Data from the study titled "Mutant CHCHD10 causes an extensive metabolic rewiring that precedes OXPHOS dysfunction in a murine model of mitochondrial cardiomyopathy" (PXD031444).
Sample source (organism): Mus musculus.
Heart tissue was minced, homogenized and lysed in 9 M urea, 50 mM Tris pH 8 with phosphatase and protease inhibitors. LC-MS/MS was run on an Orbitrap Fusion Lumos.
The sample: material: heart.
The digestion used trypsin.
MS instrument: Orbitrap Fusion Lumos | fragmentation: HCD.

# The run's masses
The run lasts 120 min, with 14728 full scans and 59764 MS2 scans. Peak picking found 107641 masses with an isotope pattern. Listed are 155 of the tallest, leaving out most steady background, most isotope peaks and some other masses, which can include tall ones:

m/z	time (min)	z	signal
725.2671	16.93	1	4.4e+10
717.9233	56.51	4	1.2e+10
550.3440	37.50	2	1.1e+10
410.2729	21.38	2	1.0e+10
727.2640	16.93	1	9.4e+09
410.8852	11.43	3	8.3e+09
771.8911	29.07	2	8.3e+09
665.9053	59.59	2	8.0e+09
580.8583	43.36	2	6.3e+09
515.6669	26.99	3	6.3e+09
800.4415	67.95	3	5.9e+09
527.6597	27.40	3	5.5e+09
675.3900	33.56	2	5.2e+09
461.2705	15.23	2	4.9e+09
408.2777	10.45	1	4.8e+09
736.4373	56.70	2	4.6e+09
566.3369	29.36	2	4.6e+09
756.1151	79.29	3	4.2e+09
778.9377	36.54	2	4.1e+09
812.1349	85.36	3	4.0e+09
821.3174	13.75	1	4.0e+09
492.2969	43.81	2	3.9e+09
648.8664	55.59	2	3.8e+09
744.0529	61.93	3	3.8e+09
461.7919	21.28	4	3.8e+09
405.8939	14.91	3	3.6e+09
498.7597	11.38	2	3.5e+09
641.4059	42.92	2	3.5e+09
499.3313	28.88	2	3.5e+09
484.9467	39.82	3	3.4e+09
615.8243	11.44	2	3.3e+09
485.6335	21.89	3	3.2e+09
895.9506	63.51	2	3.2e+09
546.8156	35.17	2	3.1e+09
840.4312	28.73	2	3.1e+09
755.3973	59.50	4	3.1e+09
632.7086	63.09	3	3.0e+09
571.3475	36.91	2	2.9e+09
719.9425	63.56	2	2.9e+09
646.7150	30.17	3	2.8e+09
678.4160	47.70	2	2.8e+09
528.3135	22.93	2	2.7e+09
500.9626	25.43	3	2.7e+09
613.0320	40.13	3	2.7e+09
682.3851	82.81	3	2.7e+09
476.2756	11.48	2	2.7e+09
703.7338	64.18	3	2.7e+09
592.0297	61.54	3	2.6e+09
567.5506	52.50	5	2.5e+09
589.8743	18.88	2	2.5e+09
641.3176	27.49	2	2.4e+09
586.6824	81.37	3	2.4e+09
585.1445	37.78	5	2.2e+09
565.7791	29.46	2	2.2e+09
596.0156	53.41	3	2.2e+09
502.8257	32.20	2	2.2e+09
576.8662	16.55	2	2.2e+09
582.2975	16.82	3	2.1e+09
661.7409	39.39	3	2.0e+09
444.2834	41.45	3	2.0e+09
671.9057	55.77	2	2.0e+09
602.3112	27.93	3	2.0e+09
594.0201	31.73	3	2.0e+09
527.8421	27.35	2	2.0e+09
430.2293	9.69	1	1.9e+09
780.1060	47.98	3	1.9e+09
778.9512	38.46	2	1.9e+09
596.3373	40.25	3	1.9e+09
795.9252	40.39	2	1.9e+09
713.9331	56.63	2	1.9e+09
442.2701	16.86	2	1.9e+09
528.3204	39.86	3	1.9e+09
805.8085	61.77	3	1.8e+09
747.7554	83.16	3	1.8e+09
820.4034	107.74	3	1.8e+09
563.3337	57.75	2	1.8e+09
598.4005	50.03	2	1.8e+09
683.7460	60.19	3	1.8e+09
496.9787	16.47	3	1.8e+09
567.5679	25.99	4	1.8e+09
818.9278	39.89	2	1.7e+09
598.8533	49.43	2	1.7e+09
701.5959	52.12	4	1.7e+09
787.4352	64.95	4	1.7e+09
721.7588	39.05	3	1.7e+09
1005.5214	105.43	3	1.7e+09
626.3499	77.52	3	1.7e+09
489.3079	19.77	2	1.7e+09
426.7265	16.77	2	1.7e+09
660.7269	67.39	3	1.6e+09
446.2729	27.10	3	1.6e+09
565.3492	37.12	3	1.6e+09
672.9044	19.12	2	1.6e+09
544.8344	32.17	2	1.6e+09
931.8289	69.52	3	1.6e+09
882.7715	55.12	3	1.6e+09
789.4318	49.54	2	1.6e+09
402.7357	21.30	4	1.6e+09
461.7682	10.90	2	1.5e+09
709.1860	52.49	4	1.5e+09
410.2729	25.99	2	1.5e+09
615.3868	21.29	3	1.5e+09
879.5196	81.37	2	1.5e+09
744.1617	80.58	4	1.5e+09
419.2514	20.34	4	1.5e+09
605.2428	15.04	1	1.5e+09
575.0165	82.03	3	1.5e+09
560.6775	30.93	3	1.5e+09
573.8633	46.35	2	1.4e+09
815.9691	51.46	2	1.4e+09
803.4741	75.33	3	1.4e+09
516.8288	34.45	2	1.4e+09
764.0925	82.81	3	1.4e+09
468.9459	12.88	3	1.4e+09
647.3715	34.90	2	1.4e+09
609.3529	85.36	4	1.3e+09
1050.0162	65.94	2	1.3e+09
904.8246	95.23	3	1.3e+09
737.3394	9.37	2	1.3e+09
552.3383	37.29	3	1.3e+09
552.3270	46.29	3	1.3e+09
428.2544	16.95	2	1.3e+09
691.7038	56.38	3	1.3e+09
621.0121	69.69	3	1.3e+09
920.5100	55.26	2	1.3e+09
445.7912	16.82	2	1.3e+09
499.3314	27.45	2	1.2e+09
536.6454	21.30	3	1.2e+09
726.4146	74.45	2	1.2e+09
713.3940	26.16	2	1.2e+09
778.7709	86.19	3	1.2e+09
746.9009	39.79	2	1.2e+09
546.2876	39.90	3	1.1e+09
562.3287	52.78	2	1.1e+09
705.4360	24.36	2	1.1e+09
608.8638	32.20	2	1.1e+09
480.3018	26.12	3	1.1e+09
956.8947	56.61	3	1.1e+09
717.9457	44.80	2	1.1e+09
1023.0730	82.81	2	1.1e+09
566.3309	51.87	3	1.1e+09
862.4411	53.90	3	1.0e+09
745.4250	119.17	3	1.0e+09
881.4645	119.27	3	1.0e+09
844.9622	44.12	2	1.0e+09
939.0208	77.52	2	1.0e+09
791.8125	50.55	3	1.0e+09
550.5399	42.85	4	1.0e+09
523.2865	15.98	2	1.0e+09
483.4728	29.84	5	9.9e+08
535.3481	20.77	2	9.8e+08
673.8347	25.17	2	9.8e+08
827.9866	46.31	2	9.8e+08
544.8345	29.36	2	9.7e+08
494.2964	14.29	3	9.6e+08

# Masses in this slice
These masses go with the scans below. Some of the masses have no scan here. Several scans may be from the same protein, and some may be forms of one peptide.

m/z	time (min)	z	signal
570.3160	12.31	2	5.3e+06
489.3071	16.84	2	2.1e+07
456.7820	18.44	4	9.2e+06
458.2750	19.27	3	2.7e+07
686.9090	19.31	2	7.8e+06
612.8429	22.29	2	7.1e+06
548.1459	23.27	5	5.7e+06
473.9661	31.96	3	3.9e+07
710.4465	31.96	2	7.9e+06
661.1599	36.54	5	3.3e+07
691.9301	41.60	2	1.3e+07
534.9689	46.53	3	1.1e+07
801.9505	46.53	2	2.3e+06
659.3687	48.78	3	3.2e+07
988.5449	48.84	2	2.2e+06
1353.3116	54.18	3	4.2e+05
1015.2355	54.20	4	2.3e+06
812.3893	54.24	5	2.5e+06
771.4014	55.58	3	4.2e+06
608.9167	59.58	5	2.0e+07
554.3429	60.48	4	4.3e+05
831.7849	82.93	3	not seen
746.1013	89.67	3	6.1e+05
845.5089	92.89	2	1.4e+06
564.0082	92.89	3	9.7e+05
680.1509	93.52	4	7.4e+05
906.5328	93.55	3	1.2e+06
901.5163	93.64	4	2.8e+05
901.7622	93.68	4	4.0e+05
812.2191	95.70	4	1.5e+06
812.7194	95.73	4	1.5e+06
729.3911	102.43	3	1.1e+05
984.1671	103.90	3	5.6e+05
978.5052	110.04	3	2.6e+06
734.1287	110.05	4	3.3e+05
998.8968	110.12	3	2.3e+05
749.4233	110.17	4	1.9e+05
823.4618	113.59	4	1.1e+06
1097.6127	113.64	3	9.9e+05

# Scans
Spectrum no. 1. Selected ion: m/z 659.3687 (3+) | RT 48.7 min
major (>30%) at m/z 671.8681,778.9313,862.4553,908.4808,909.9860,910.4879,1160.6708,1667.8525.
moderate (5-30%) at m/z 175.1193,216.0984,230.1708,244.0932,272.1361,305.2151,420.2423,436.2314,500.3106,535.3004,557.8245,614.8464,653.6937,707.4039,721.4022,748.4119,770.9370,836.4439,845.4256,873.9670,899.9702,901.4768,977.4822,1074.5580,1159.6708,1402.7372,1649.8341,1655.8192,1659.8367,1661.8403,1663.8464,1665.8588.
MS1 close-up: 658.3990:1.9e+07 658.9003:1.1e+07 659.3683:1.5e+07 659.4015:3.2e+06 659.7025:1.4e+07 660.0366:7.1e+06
Matches:
1. (tmtpro)-DFK(tmtpro)DNNVVFNR 0.99
Protein: Mitochondrial import inner membrane translocase subunit TIM44 (Timm44, O35857)
Fragment ions:
mz,ion
175.1193,y1
272.1361,y2-NH3
305.2151,whole tag
420.2423,b1
436.2314,y3
500.3106,b3^2
535.3004,y4
557.8245,b4^2
614.8464,b5^2
653.6937,precursor-NH3^3
671.8681,b6^2
721.4022,b7^2
748.4119,y6
770.9370,b8^2
778.9313,y10^2
845.4256,y7-NH3
862.4553,y7
977.4822,y8

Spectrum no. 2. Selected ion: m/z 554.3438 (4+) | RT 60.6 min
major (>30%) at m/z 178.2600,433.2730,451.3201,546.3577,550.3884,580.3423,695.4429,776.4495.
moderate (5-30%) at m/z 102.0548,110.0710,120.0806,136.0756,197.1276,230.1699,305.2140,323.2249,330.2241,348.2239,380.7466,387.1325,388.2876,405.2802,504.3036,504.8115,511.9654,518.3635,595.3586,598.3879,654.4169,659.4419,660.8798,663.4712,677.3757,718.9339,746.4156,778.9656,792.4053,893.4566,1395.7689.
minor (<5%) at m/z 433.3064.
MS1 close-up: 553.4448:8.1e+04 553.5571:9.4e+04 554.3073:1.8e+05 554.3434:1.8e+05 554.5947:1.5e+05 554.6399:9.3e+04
Matches:
1. (tmtpro)-QIITDK(tmtpro)EDLVK(tmtpro) 0.99
Protein: Vacuolar protein sorting-associated protein 37A (Vps37a, Q8CHS8)
Fragment ions:
mz,ion
102.0548,imm E
305.2140,whole tag
380.7466,y4-H2O^2
405.2802,a1
433.2730,b1
433.3064,y1-H2O
451.3201,y1
518.3635,a2
546.3577,b2
550.3884,y2
654.4169,b6^2
659.4419,b3
663.4712,y3
677.3757,internal DK(tmtpro)E
718.9339,b7^2
776.4495,b8^2
792.4053,internal DK(tmtpro)ED

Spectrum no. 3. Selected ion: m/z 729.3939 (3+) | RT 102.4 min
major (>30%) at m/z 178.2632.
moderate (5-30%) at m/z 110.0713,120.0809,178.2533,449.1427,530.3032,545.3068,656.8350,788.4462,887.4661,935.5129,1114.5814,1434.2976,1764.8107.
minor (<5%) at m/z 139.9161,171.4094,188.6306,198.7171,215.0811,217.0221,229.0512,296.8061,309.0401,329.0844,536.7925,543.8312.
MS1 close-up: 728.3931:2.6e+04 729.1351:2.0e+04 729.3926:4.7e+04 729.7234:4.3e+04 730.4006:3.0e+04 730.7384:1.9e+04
Matches:
1. (tmtpro)-SPEGLFHQVLEDIQNR 0.90
Protein: Nicotinamide riboside kinase 2 (Nmrk2, Q9D7C9)
Fragment ions:
mz,ion
110.0713,imm H
120.0809,imm F
530.3032,y4
536.7925,b7^2
788.4462,b5
935.5129,b6
1114.5814,y9

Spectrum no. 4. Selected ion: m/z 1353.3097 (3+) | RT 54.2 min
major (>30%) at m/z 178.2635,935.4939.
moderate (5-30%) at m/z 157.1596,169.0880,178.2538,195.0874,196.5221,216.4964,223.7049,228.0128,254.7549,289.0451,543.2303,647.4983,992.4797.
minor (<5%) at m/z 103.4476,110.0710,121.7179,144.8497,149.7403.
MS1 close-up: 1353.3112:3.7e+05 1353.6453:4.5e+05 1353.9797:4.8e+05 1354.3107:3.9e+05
Matches:
1. HGGYQPSDEHK(tmtpro)TDLNPDNLQGGDDLDPNYVLSSR 0.60
Protein: Creatine kinase B-type (Ckb, Q04447), if the peptide is right
Fragment ions:
mz,ion
110.0710,imm H
195.0874,b2
543.2303,b5
935.4939,y8
992.4797,b15^2

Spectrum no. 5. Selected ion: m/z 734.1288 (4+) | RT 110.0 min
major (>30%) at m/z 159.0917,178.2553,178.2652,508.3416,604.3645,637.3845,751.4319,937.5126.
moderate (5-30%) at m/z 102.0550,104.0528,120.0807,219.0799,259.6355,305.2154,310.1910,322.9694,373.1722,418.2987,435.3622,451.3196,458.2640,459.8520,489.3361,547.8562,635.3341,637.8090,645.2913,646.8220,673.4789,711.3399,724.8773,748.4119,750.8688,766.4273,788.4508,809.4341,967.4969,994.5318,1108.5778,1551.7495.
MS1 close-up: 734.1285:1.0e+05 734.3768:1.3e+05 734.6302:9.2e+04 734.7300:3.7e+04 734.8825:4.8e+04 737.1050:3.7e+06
Matches:
1. (tmtpro)-LADFWGNNSEILSGLDMEEGK(tmtpro) 0.99
Protein: Transport and Golgi organization 2 homolog (Tango2, P54797)
Fragment ions:
mz,ion
102.0550,imm E
104.0528,imm M
120.0807,imm F
159.0917,imm W
305.2154,whole tag
310.1910,y3-H2O^2
373.1722,internal SGLD
418.2987,b1
451.3196,y1
489.3361,b2
508.3416,y2
604.3645,b3
637.3845,y3
748.4119,y4-H2O
751.4319,b4
766.4273,y4
937.5126,b5
994.5318,b6
1108.5778,b7

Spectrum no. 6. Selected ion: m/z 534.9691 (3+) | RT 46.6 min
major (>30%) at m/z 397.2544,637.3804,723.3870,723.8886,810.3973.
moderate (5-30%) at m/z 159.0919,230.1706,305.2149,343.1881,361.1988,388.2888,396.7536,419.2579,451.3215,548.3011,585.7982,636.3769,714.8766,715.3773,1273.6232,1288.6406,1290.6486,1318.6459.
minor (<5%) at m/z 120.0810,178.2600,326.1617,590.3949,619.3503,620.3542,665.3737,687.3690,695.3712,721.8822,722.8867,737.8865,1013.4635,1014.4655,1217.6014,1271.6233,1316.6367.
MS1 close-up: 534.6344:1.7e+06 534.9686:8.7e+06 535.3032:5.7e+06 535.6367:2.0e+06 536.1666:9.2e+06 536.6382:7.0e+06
Matches:
1. (tmtpro)-NEFDWRK(tmtpro) 0.99
Protein: Epoxide hydrolase 1 (Ephx1, Q9D379)
Fragment ions:
mz,ion
120.0810,imm F
159.0919,imm W
305.2149,whole tag
397.2544,y3^2
419.2579,b1
451.3215,y1
548.3011,b2
590.3949,y2-NH3
695.3712,b3
810.3973,b4

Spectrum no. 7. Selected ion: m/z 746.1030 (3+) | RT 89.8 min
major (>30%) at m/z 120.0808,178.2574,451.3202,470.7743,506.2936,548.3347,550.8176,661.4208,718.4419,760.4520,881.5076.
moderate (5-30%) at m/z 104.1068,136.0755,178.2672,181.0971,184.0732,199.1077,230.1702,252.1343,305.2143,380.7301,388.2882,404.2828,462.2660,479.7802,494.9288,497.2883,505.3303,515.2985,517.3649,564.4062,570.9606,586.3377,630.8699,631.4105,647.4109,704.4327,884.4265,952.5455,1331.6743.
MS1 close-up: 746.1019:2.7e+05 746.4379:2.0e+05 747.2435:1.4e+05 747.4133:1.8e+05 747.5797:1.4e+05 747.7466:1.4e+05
Matches: no peptide assigned

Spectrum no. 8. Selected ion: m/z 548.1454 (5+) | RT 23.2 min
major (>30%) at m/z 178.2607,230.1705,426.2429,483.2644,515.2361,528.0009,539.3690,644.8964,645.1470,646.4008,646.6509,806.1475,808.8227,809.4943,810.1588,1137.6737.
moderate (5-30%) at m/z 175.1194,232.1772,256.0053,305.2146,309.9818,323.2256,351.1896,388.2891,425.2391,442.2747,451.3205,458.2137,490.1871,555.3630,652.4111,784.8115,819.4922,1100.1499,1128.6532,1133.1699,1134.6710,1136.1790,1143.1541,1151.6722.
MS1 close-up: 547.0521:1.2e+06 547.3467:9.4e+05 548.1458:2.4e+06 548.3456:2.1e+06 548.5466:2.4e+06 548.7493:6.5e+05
Matches:
1. (tmtpro)-AEK(tmtpro)EEK(tmtpro)PEK(tmtpro)K(tmtpro) 0.50
Protein: Triadin (Trdn, E9Q9K5), if the peptide is right
Fragment ions:
mz,ion
305.2146,whole tag
451.3205,y1
555.3630,y4^2
1134.6710,b9-H2O^2

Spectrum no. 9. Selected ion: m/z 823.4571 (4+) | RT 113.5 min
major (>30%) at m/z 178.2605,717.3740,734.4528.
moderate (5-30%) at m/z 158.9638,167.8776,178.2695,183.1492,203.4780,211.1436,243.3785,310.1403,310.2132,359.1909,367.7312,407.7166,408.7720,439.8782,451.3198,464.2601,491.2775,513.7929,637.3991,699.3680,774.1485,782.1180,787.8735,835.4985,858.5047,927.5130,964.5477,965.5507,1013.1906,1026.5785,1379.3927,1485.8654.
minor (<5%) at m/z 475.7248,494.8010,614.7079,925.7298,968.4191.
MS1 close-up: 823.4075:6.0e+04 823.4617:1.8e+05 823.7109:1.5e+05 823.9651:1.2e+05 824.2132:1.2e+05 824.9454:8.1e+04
Matches:
1. (tmtpro)-GEPEPIVLTPGTYGLSNALLETPWK(tmtpro) 0.90
Protein: Transport and Golgi organization 2 homolog (Tango2, P54797)
Fragment ions:
mz,ion
183.1492,internal PI-CO
211.1436,internal PI
310.2132,internal PIV
367.7312,y3^2
451.3198,y1
491.2775,b2
637.3991,y2
699.3680,b4-H2O
717.3740,b4
734.4528,y3
835.4985,y4
927.5130,b6
964.5477,y5
965.5507,y5 iso1
1026.5785,b7

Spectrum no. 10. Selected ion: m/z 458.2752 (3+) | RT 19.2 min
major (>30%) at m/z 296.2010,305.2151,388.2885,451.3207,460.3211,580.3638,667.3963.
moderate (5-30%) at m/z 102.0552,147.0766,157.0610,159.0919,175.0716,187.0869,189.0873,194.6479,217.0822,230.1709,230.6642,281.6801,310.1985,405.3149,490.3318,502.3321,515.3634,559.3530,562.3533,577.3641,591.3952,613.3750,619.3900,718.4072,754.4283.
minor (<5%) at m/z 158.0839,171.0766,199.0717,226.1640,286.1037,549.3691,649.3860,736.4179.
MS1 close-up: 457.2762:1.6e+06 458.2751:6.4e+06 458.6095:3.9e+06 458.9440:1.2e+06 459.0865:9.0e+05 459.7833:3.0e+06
Matches:
1. (tmtpro)-ASRSSEK(tmtpro) 0.95
Protein: Sphingosine 1-phosphate receptor 1 (S1pr1, O08530)
Fragment ions:
mz,ion
102.0552,imm E
226.1640,y1^2
281.6801,y2-H2O^2
305.2151,whole tag
310.1985,b3^2
451.3207,y1
562.3533,y2-H2O
580.3638,y2
591.3952,a3
619.3900,b3
649.3860,y3-H2O
667.3963,y3
736.4179,y4-H2O
754.4283,y4

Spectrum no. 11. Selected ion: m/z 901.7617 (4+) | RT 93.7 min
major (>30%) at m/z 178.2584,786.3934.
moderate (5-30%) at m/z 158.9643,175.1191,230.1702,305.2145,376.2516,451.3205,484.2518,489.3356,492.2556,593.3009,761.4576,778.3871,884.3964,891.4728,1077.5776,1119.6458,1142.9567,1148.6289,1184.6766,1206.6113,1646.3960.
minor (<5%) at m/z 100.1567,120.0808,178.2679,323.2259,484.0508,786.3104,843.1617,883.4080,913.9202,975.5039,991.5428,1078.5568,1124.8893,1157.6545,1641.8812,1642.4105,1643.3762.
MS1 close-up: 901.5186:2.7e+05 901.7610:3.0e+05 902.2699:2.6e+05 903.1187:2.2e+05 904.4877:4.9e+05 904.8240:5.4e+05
Matches:
1. (tmtpro)-AISQGVESVK(tmtpro)K(tmtpro)ELDESVLGQTGPYR at M+1 0.90
Protein: Mitochondrial import inner membrane translocase subunit TIM44 (Timm44, O35857)
Fragment ions:
mz,ion
175.1191,y1
305.2145,whole tag
376.2516,b1
489.3356,b2
492.2556,y4
593.3009,y5
761.4576,b5
778.3871,y7
843.1617,y17^3
891.4728,y8
1077.5776,y10
1157.6545,b9-H2O
1206.6113,y11

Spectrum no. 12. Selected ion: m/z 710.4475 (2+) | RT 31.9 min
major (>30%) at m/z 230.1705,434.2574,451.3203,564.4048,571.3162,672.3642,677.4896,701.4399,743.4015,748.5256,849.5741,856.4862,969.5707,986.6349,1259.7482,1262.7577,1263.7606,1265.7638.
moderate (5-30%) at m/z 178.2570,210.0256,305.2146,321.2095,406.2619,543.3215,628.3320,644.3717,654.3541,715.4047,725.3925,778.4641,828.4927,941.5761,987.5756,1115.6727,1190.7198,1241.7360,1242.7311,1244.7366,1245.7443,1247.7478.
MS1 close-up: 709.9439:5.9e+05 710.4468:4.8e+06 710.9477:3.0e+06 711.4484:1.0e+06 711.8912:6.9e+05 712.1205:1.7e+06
Matches:
1. (tmtpro)-EHTALLK(tmtpro) 0.99
Protein: Large ribosomal subunit protein eL33 (Rpl35a, O55142)
Fragment ions:
mz,ion
305.2146,whole tag
406.2619,a1
434.2574,b1
451.3203,y1
543.3215,a2
564.4048,y2
571.3162,b2
644.3717,a3
654.3541,b3-H2O
672.3642,b3
677.4896,y3
701.4399,precursor-H2O^2
715.4047,a4
725.3925,b4-H2O
743.4015,b4
748.5256,y4
828.4927,a5
849.5741,y5
856.4862,b5
941.5761,a6
969.5707,b6
986.6349,y6

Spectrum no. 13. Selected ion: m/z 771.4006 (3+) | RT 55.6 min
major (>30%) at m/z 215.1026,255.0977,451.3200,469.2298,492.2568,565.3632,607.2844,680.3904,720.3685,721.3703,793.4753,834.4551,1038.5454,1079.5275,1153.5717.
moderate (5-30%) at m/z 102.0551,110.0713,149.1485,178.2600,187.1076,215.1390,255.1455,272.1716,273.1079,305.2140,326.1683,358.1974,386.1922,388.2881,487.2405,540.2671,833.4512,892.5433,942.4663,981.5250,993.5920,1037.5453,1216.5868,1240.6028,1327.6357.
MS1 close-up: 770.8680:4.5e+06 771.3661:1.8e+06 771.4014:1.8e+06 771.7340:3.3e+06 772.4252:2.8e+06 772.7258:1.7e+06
Matches:
1. (ac)-TEITAEGNASTTTTVIDNK(tmtpro) 0.99
Protein: Triadin (Trdn, E9Q9K5)
Fragment ions:
mz,ion
102.0551,imm E
215.1390,internal IT
255.0977,b2-H2O
273.1079,b2
305.2140,whole tag
358.1974,a3
386.1922,b3
451.3200,y1
469.2298,b4-H2O
487.2405,b4
540.2671,b5-H2O
565.3632,y2
680.3904,y3
793.4753,y4
892.5433,y5
993.5920,y6

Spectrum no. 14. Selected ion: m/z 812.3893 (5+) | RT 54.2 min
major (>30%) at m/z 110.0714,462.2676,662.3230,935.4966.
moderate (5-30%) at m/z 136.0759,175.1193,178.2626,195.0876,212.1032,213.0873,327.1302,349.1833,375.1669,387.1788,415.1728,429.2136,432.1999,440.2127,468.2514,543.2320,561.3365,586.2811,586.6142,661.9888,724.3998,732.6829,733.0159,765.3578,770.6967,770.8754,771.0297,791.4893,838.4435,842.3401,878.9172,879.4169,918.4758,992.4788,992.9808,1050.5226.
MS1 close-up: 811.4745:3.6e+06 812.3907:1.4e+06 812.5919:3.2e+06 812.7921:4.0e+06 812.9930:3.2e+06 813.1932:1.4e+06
Matches:
1. HGGYQPSDEHK(tmtpro)TDLNPDNLQGGDDLDPNYVLSSR 0.99
Protein: Creatine kinase B-type (Ckb, Q04447)
Fragment ions:
mz,ion
110.0714,imm H
136.0759,imm Y
175.1193,y1
195.0876,b2
212.1032,internal NP
213.0873,internal PD
327.1302,internal NPD
349.1833,y3
375.1669,internal PNY
387.1788,a4
415.1728,b4
440.2127,internal DLNP
462.2676,y4
468.2514,y8^2
543.2320,b5
561.3365,y5
586.2811,b13^3
586.6142,b13^3 iso1
661.9888,b15^3
662.3230,b15^3 iso1
724.3998,y6
732.6829,b17^3
733.0159,b17^3 iso1
770.6967,b18^3
770.8754,b11^2
771.0297,b18^3 iso1
838.4435,y7
842.3401,b8
878.9172,b13^2
879.4169,b13^2 iso1
918.4758,y8-NH3
935.4966,y8
992.4788,b15^2
992.9808,b15^2 iso1
1050.5226,y9

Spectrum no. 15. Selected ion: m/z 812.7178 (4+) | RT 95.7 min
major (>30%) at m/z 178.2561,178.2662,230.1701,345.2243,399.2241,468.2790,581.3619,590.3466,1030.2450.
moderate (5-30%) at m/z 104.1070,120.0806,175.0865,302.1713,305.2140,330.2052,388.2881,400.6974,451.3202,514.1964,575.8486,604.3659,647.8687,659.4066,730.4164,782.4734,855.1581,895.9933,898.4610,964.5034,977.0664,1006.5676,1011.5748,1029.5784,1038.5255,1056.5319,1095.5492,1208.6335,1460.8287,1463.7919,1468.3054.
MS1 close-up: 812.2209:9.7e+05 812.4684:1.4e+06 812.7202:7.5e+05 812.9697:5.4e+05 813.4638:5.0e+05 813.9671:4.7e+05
Matches:
1. (tmtpro)-LGELTGTVK(tmtpro)ESLDEVSK(tmtpro)SDLGR at M+2 0.60
Protein: Mitochondrial import inner membrane translocase subunit TIM44 (Timm44, O35857), if the peptide is right
Fragment ions:
mz,ion
305.2140,whole tag
345.2243,y3
604.3659,b3
647.8687,y9^2

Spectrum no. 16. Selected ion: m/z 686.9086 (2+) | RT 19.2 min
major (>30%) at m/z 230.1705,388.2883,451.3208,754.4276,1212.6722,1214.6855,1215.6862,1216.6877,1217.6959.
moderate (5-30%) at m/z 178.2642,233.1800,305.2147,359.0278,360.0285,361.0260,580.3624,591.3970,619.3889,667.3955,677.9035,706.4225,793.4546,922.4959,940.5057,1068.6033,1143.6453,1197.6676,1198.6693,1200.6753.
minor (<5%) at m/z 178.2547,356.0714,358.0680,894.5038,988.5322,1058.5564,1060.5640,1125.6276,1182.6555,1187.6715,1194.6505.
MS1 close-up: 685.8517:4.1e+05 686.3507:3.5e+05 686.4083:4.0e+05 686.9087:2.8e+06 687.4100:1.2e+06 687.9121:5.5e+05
The same neutral mass as scan 10, at another charge and at about the same time. Recurring here: that scan's b3, y1, y2, y3 and y4.
Matches:
1. (tmtpro)-ASRSSEK(tmtpro) 0.90
Protein: Sphingosine 1-phosphate receptor 1 (S1pr1, O08530)
Fragment ions:
mz,ion
305.2147,whole tag
451.3208,y1
580.3624,y2
591.3970,a3
619.3889,b3
667.3955,y3
677.9035,precursor-H2O^2
706.4225,b4
754.4276,y4
793.4546,b5
894.5038,a6
922.4959,b6

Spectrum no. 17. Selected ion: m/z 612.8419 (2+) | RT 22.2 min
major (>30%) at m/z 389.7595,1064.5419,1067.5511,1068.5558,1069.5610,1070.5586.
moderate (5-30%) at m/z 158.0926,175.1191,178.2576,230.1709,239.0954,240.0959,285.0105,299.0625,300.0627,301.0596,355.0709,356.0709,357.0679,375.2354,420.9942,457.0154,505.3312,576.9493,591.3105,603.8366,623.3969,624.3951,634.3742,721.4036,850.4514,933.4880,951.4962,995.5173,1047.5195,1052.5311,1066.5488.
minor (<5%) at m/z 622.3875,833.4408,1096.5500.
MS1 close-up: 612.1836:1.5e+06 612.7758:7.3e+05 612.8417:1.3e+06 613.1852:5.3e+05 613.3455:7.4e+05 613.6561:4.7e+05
Matches:
1. (tmtpro)-SIESETVR 0.99
Protein: Mitochondrial import inner membrane translocase subunit TIM44 (Timm44, O35857)
Fragment ions:
mz,ion
158.0926,y1-NH3
175.1191,y1
375.2354,y3
505.3312,b2
591.3105,y5
603.8366,precursor-H2O^2
634.3742,b3
721.4036,b4
833.4408,y7
850.4514,b5
933.4880,b6-H2O
951.4962,b6

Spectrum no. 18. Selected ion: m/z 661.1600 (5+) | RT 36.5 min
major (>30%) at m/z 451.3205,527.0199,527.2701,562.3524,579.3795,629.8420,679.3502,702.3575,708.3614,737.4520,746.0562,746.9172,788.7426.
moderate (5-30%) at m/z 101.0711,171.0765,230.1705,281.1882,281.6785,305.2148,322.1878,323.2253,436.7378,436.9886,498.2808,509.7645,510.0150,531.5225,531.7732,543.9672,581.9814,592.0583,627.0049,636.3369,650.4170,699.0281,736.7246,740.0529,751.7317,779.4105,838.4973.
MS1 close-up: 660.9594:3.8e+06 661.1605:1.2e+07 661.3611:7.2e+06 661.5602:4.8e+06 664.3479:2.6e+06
Matches: no confident match

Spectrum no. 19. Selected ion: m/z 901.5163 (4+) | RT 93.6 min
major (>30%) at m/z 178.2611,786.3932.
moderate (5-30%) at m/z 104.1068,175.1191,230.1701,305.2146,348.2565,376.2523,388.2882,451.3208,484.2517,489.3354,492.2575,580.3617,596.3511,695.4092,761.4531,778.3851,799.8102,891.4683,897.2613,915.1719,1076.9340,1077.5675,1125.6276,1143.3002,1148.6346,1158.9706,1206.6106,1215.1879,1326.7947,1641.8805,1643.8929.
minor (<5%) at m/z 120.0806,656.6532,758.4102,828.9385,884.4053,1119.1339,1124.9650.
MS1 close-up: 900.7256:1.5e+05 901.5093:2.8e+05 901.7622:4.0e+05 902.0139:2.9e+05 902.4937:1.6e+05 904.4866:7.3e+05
Matches:
1. (tmtpro)-AISQGVESVK(tmtpro)K(tmtpro)ELDESVLGQTGPYR 0.90
Protein: Mitochondrial import inner membrane translocase subunit TIM44 (Timm44, O35857)
Fragment ions:
mz,ion
175.1191,y1
305.2146,whole tag
348.2565,a1
376.2523,b1
489.3354,b2
492.2575,y4
761.4531,b5
778.3851,y7
799.8102,b14^3
891.4683,y8
897.2613,precursor-NH3^4
915.1719,y19^3
1077.5675,y10
1206.6106,y11

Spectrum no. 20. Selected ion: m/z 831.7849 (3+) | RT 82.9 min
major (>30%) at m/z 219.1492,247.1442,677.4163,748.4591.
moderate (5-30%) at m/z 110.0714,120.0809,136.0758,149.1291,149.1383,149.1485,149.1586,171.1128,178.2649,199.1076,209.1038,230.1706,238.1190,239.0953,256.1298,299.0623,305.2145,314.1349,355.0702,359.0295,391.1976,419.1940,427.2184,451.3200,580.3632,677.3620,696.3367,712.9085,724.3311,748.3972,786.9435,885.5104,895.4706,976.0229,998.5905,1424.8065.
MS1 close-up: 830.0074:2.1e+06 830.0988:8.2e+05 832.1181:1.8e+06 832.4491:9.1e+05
Matches:
1. VFVPTGYSAFPSEILHAPEK(tmtpro) 0.90
Protein: Epoxide hydrolase 1 (Ephx1, Q9D379)
Fragment ions:
mz,ion
110.0714,imm H
120.0809,imm F
136.0758,imm Y
171.1128,internal PT-CO
199.1076,internal PT
209.1038,internal HA
219.1492,a2
238.1190,internal PTG-H2O
247.1442,b2
256.1298,internal PTG
305.2145,whole tag
314.1349,internal PSE
419.1940,internal PTGY
427.2184,internal PSEI
451.3200,y1
580.3632,y2
677.3620,internal PSEILH
677.4163,y3
712.9085,y10^2
748.4591,y4
885.5104,y5
998.5905,y6
1424.8065,y10

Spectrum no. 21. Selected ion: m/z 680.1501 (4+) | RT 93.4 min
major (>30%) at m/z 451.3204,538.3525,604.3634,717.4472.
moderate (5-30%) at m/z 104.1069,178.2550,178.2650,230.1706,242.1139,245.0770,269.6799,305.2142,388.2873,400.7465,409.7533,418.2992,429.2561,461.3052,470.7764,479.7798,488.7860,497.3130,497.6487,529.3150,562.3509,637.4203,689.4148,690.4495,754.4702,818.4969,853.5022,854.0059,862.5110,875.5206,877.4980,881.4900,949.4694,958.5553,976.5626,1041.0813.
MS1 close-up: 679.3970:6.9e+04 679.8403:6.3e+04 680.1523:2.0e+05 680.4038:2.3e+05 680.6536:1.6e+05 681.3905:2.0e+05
Matches:
1. (tmtpro)-LGELTGTVK(tmtpro)ESLDEVSK(tmtpro) 0.99
Protein: Mitochondrial import inner membrane translocase subunit TIM44 (Timm44, O35857)
Fragment ions:
mz,ion
245.0770,internal DE
269.6799,y2^2
305.2142,whole tag
418.2992,b1
451.3204,y1
488.7860,y6-H2O^2
529.3150,y14^4
538.3525,y2
562.3509,internal K(tmtpro)E
604.3634,b3
637.4203,y3
690.4495,internal GTVK(tmtpro)
717.4472,b4
754.4702,b9^2
818.4969,b5
853.5022,b11-H2O^2
854.0059,b11-H2O^2 iso1
862.5110,b11^2
875.5206,b6
881.4900,y5
958.5553,b7-H2O
976.5626,b7
1041.0813,b14^2

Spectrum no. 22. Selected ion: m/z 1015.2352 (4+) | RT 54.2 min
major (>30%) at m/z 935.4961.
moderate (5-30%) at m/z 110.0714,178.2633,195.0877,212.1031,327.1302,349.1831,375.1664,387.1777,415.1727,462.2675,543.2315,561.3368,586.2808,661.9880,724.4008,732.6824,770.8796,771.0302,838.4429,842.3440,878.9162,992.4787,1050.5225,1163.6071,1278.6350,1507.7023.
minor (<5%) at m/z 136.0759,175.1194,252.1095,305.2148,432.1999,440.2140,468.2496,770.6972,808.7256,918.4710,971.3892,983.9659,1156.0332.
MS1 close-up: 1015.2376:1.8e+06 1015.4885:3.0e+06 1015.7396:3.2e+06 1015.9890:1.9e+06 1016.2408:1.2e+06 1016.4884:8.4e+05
Same neutral mass as scan 14, in a different charge state and at about the same time. Shared peaks include that scan's y3, y4, y5, y6, y7, y8, y8^2 and y9.
Matches:
1. HGGYQPSDEHK(tmtpro)TDLNPDNLQGGDDLDPNYVLSSR 0.99
Protein: Creatine kinase B-type (Ckb, Q04447)
Fragment ions:
mz,ion
110.0714,imm H
136.0759,imm Y
175.1194,y1
195.0877,b2
212.1031,internal NP
252.1095,b3
305.2148,whole tag
327.1302,internal NPD
349.1831,y3
375.1664,internal PNY
387.1777,a4
415.1727,b4
440.2140,internal DLNP
462.2675,y4
468.2496,y8^2
543.2315,b5
561.3368,y5
586.2808,b13^3
661.9880,b15^3
724.4008,y6
732.6824,b17^3
770.6972,b18^3
770.8796,b11^2
771.0302,b18^3 iso1
838.4429,y7
842.3440,b8
878.9162,b13^2
918.4710,y8-NH3
935.4961,y8
971.3892,b9
983.9659,b15-NH3^2
992.4787,b15^2
1050.5225,y9
1163.6071,y10
1278.6350,y11
1507.7023,y14

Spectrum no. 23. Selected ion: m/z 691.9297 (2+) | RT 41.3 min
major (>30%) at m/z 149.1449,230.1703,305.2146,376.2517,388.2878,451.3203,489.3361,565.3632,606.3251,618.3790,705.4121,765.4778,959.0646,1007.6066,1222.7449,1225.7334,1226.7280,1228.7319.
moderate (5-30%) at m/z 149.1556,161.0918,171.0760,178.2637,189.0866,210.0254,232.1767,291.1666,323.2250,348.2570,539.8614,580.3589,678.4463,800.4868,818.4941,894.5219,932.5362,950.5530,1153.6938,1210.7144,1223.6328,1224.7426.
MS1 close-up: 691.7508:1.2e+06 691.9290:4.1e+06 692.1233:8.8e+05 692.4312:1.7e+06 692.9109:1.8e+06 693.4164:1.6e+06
Matches:
1. (tmtpro)-AIESINK(tmtpro) 0.50
2. (tmtpro)-ALESLNK(tmtpro) 0.50
Protein: Carboxypeptidase B2 (Cpb2, Q9JHH6) (or a close relative)
Fragment ions (first sequence):
mz,ion
305.2146,whole tag
348.2570,a1
376.2517,b1
451.3203,y1
489.3361,b2
565.3632,y2
618.3790,b3
678.4463,y3
705.4121,b4
765.4778,y4
800.4868,b5-H2O
818.4941,b5
894.5219,y5
932.5362,b6
1007.6066,y6

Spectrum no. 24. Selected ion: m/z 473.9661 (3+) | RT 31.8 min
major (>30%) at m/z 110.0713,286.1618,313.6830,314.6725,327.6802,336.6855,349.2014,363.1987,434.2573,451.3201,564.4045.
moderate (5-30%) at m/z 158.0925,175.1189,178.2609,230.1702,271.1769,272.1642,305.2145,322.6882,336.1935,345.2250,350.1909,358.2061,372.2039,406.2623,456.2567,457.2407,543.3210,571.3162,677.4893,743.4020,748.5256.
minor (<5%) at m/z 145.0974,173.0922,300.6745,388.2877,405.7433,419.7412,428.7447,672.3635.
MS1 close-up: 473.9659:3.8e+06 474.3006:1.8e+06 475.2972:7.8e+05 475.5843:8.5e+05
Same neutral mass as scan 12, in a different charge state and at about the same time. The peaks in common include that scan's b1, b2, b3, b4, y1, y2, y3 and y4.
Matches:
1. (tmtpro)-EHTALLK(tmtpro) 0.99
Protein: Large ribosomal subunit protein eL33 (Rpl35a, O55142)
Fragment ions:
mz,ion
110.0713,imm H
145.0974,internal TA-CO
173.0922,internal TA
286.1618,b2^2
305.2145,whole tag
327.6802,b3-H2O^2
336.6855,b3^2
363.1987,b4-H2O^2
372.2039,b4^2
406.2623,a1
419.7412,b5-H2O^2
428.7447,b5^2
434.2573,b1
451.3201,y1
543.3210,a2
564.4045,y2
571.3162,b2
672.3635,b3
677.4893,y3
743.4020,b4
748.5256,y4

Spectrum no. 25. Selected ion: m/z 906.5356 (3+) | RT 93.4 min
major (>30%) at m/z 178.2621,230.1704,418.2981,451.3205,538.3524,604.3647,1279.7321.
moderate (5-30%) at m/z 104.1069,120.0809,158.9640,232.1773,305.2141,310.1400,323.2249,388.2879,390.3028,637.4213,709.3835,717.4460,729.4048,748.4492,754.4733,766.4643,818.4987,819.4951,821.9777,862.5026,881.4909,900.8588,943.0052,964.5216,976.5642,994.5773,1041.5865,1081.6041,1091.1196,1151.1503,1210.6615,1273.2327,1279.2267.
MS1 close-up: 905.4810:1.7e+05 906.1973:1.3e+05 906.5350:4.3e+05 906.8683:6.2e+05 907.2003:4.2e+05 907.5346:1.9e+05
The same neutral mass as scan 21, in a different charge state and at about the same time. Shared peaks include that scan's b5, b7, b9^2, b11^2, y1, y2, y3 and y5.
Matches:
1. (tmtpro)-LGELTGTVK(tmtpro)ESLDEVSK(tmtpro) 0.99
Protein: Mitochondrial import inner membrane translocase subunit TIM44 (Timm44, O35857)
Fragment ions:
mz,ion
305.2141,whole tag
390.3028,a1
418.2981,b1
451.3205,y1
538.3524,y2
604.3647,b3
637.4213,y3
717.4460,b4
748.4492,y4-H2O
754.4733,b9^2
766.4643,y4
818.4987,b5
821.9777,y9^2
862.5026,b11^2
881.4909,y5
900.8588,precursor-NH3^3
976.5642,b7
994.5773,y6
1081.6041,y7
1210.6615,y8

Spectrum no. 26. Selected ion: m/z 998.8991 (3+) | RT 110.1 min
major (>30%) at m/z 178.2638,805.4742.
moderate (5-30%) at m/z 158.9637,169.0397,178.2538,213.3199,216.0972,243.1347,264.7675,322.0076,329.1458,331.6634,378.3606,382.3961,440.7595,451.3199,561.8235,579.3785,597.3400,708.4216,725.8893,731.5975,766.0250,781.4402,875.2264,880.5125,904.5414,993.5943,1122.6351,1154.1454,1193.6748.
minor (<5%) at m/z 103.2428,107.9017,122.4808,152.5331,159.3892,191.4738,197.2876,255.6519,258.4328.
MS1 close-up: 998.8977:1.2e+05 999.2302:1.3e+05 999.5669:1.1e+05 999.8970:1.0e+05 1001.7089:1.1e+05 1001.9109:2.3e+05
Matches:
1. (tmtpro)-FLSEVLEAQEAQSQLLVPEQK(tmtpro) 0.99
Protein: Inositol polyphosphate 5-phosphatase OCRL (Ocrl, Q6NVF0)
Fragment ions:
mz,ion
329.1458,internal EAQ
451.3199,y1
579.3785,y2
708.4216,y3
781.4402,b4
805.4742,y4
880.5125,b5
904.5414,y5
993.5943,b6
1122.6351,b7
1193.6748,b8

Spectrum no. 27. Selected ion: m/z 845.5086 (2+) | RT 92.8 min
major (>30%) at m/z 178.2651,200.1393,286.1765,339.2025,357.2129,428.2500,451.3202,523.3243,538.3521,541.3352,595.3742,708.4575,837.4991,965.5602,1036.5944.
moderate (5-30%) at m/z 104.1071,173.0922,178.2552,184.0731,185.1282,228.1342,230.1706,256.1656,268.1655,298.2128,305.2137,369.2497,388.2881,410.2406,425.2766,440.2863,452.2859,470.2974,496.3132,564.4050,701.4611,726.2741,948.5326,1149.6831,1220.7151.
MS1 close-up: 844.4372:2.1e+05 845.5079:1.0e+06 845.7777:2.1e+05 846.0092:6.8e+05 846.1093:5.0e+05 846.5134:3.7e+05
Matches:
1. TALALAIAQELGSK(tmtpro) 0.99
Protein: RuvB-like 1 (Ruvbl1, P60122)
Fragment ions:
mz,ion
173.0922,b2
185.1282,internal AL
256.1656,internal ALA
268.1655,b3-H2O
286.1765,b3
298.2128,internal LAL
305.2137,whole tag
339.2025,b4-H2O
357.2129,b4
369.2497,internal ALAL
451.3202,y1
452.2859,b5-H2O
470.2974,b5
523.3243,b6-H2O
538.3521,y2
541.3352,b6
595.3742,y3
708.4575,y4
837.4991,y5
948.5326,y6-NH3
965.5602,y6
1036.5944,y7
1149.6831,y8
1220.7151,y9

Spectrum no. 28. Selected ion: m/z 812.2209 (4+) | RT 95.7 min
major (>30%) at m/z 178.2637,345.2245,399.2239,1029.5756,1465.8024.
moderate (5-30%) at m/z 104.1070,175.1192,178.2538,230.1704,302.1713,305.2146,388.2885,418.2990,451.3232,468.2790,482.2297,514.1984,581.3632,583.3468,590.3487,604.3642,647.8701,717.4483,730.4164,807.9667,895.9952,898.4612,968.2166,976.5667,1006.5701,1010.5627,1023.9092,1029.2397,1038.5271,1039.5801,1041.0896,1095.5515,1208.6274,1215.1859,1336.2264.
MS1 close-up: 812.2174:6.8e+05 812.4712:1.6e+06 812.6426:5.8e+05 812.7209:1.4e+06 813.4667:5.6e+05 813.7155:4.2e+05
Compared with scan 25, the neutral mass is about 528.27 Da heavier. The peaks in common include that scan's b1, b3, b4 and b7.
Matches:
1. (tmtpro)-LGELTGTVK(tmtpro)ESLDEVSK(tmtpro)SDLGR 0.90
Protein: Mitochondrial import inner membrane translocase subunit TIM44 (Timm44, O35857)
Fragment ions:
mz,ion
175.1192,y1
305.2146,whole tag
345.2245,y3
418.2990,b1
583.3468,y8^2
604.3642,b3
647.8701,y9^2
717.4483,b4
807.9667,precursor-NH3^4
976.5667,b7
1041.0896,b14^2

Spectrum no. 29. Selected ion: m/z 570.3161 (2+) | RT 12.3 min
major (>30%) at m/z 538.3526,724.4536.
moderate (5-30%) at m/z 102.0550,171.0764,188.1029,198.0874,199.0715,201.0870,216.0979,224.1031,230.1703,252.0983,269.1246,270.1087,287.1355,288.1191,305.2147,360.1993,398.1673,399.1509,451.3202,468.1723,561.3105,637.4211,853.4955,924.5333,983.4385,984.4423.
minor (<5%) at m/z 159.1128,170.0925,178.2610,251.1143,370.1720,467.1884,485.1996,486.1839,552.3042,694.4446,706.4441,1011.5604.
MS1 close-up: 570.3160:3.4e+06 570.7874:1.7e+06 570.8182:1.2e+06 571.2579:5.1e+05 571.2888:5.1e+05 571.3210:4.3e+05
Matches:
1. QSAESVSK(tmtpro) 0.99
Protein: Mitochondrial import inner membrane translocase subunit TIM44 (Timm44, O35857)
Fragment ions:
mz,ion
102.0550,imm E
188.1029,a2
198.0874,b2-H2O
199.0715,b2-NH3
201.0870,internal AE
216.0979,b2
269.1246,b3-H2O
270.1087,b3-NH3
287.1355,b3
288.1191,internal SAE
305.2147,whole tag
398.1673,b4-H2O
399.1509,b4-NH3
451.3202,y1
485.1996,b5-H2O
486.1839,b5-NH3
538.3526,y2
561.3105,precursor-H2O^2
637.4211,y3
706.4441,y4-H2O
724.4536,y4
853.4955,y5
924.5333,y6
1011.5604,y7

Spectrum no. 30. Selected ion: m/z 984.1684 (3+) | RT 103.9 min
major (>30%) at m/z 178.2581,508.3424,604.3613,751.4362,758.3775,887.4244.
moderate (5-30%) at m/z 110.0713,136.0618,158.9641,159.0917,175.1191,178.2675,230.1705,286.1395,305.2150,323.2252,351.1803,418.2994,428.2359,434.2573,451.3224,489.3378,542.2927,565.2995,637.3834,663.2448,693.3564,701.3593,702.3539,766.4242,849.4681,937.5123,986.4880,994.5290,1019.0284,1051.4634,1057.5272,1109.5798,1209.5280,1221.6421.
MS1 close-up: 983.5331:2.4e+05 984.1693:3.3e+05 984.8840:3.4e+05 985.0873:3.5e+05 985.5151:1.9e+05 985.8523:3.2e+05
Matches:
1. (tmtpro)-LADFWGNNSEILSGLDM(ox)EEGK(tmtpro) at M+1 0.95
Protein: Transport and Golgi organization 2 homolog (Tango2, P54797)
Fragment ions:
mz,ion
159.0917,imm W
286.1395,internal GLD
305.2150,whole tag
418.2994,b1
451.3224,y1
489.3378,b2
508.3424,y2
604.3613,b3
637.3834,y3
751.4362,b4
766.4242,y4
849.4681,y5-CH4SO
937.5123,b5
994.5290,b6

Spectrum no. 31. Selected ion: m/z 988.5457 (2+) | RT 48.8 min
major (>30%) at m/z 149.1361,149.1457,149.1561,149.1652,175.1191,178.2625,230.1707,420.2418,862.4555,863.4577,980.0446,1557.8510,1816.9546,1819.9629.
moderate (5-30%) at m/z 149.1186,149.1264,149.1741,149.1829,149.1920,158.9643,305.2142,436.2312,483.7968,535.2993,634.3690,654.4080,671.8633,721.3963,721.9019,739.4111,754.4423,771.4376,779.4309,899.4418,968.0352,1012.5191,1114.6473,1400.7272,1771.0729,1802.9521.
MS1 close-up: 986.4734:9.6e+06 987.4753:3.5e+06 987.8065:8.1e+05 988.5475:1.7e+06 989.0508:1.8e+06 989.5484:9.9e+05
The same neutral mass as scan 1, at another charge and at about the same time. The peaks in common include that scan's b1, b6^2, b7^2, y1, y3, y4 and y7.
Matches:
1. (tmtpro)-DFK(tmtpro)DNNVVFNR 0.99
Protein: Mitochondrial import inner membrane translocase subunit TIM44 (Timm44, O35857)
Fragment ions:
mz,ion
175.1191,y1
305.2142,whole tag
420.2418,b1
436.2312,y3
535.2993,y4
634.3690,y5
671.8633,b6^2
721.3963,b7^2
721.9019,b7^2 iso1
862.4555,y7
863.4577,y7 iso1
980.0446,precursor-NH3^2
1114.6473,b4

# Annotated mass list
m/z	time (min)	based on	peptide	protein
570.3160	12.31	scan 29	QSAESVSK(tmtpro)	Timm44
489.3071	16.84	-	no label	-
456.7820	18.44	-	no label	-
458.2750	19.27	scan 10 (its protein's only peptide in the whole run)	(tmtpro)-ASRSSEK(tmtpro)	S1pr1 (rests on one peptide)
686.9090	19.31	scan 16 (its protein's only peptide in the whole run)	(tmtpro)-ASRSSEK(tmtpro)	S1pr1 (rests on one peptide)
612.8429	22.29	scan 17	(tmtpro)-SIESETVR	Timm44
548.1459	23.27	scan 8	(tmtpro)-AEK(tmtpro)EEK(tmtpro)PEK(tmtpro)K(tmtpro) (uncertain)	Trdn, if the peptide is right
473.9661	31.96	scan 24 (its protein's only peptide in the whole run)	(tmtpro)-EHTALLK(tmtpro)	Rpl35a (rests on one peptide)
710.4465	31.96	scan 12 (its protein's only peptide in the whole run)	(tmtpro)-EHTALLK(tmtpro)	Rpl35a (rests on one peptide)
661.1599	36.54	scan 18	no label	-
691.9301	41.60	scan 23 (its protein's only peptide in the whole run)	(tmtpro)-AIESINK(tmtpro) (I or L uncertain)	Cpb2 (or a close relative) (rests on one peptide)
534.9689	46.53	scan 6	(tmtpro)-NEFDWRK(tmtpro)	Ephx1
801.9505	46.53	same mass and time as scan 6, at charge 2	(tmtpro)-NEFDWRK(tmtpro)	Ephx1
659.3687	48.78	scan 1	(tmtpro)-DFK(tmtpro)DNNVVFNR	Timm44
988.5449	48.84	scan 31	(tmtpro)-DFK(tmtpro)DNNVVFNR	Timm44
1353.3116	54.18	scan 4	HGGYQPSDEHK(tmtpro)TDLNPDNLQGGDDLDPNYVLSSR (uncertain)	Ckb, if the peptide is right
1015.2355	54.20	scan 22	HGGYQPSDEHK(tmtpro)TDLNPDNLQGGDDLDPNYVLSSR	Ckb
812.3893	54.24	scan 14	HGGYQPSDEHK(tmtpro)TDLNPDNLQGGDDLDPNYVLSSR	Ckb
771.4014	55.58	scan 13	(ac)-TEITAEGNASTTTTVIDNK(tmtpro)	Trdn
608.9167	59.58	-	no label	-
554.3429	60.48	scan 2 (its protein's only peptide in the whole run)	(tmtpro)-QIITDK(tmtpro)EDLVK(tmtpro)	Vps37a (rests on one peptide)
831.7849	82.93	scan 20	VFVPTGYSAFPSEILHAPEK(tmtpro)	Ephx1
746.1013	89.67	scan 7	no label	-
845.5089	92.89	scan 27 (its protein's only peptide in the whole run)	TALALAIAQELGSK(tmtpro)	Ruvbl1 (rests on one peptide)
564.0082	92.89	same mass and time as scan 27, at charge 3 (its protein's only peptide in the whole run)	TALALAIAQELGSK(tmtpro)	Ruvbl1 (rests on one peptide)
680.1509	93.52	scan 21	(tmtpro)-LGELTGTVK(tmtpro)ESLDEVSK(tmtpro)	Timm44
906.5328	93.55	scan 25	(tmtpro)-LGELTGTVK(tmtpro)ESLDEVSK(tmtpro)	Timm44
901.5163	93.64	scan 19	(tmtpro)-AISQGVESVK(tmtpro)K(tmtpro)ELDESVLGQTGPYR	Timm44
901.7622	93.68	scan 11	(tmtpro)-AISQGVESVK(tmtpro)K(tmtpro)ELDESVLGQTGPYR at M+1	Timm44
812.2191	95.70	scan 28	(tmtpro)-LGELTGTVK(tmtpro)ESLDEVSK(tmtpro)SDLGR	Timm44
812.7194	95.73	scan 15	(tmtpro)-LGELTGTVK(tmtpro)ESLDEVSK(tmtpro)SDLGR at M+2 (uncertain)	Timm44, if the peptide is right
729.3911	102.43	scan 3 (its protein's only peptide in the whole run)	(tmtpro)-SPEGLFHQVLEDIQNR	Nmrk2 (rests on one peptide)
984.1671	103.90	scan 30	(tmtpro)-LADFWGNNSEILSGLDM(ox)EEGK(tmtpro) at M+1	Tango2
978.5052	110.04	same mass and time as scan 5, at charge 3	(tmtpro)-LADFWGNNSEILSGLDMEEGK(tmtpro)	Tango2
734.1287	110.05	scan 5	(tmtpro)-LADFWGNNSEILSGLDMEEGK(tmtpro)	Tango2
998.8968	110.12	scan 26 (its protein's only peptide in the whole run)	(tmtpro)-FLSEVLEAQEAQSQLLVPEQK(tmtpro)	Ocrl (rests on one peptide)
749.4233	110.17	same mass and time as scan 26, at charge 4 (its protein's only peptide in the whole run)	(tmtpro)-FLSEVLEAQEAQSQLLVPEQK(tmtpro)	Ocrl (rests on one peptide)
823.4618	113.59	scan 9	(tmtpro)-GEPEPIVLTPGTYGLSNALLETPWK(tmtpro)	Tango2
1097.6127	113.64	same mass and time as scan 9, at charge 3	(tmtpro)-GEPEPIVLTPGTYGLSNALLETPWK(tmtpro)	Tango2

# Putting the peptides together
- Scans 1, 11, 17, 19, 21, 25, 28, 29 and 31: 6 peptides of Mitochondrial import inner membrane translocase subunit TIM44 (Timm44, O35857). These scans cover residues 106-113, 122-143, 158-165, 178-202 and 247-257 of its 452 residues. Scan 15 may belong here too.
- Scans 5, 9 and 30: 2 peptides of Transport and Golgi organization 2 homolog (Tango2, P54797). These scans cover residues 36-56 and 141-165 of its 276 residues.
- Scans 6 and 20: 2 peptides of Epoxide hydrolase 1 (Ephx1, Q9D379). These scans cover residues 99-105 and 392-411 of its 455 residues.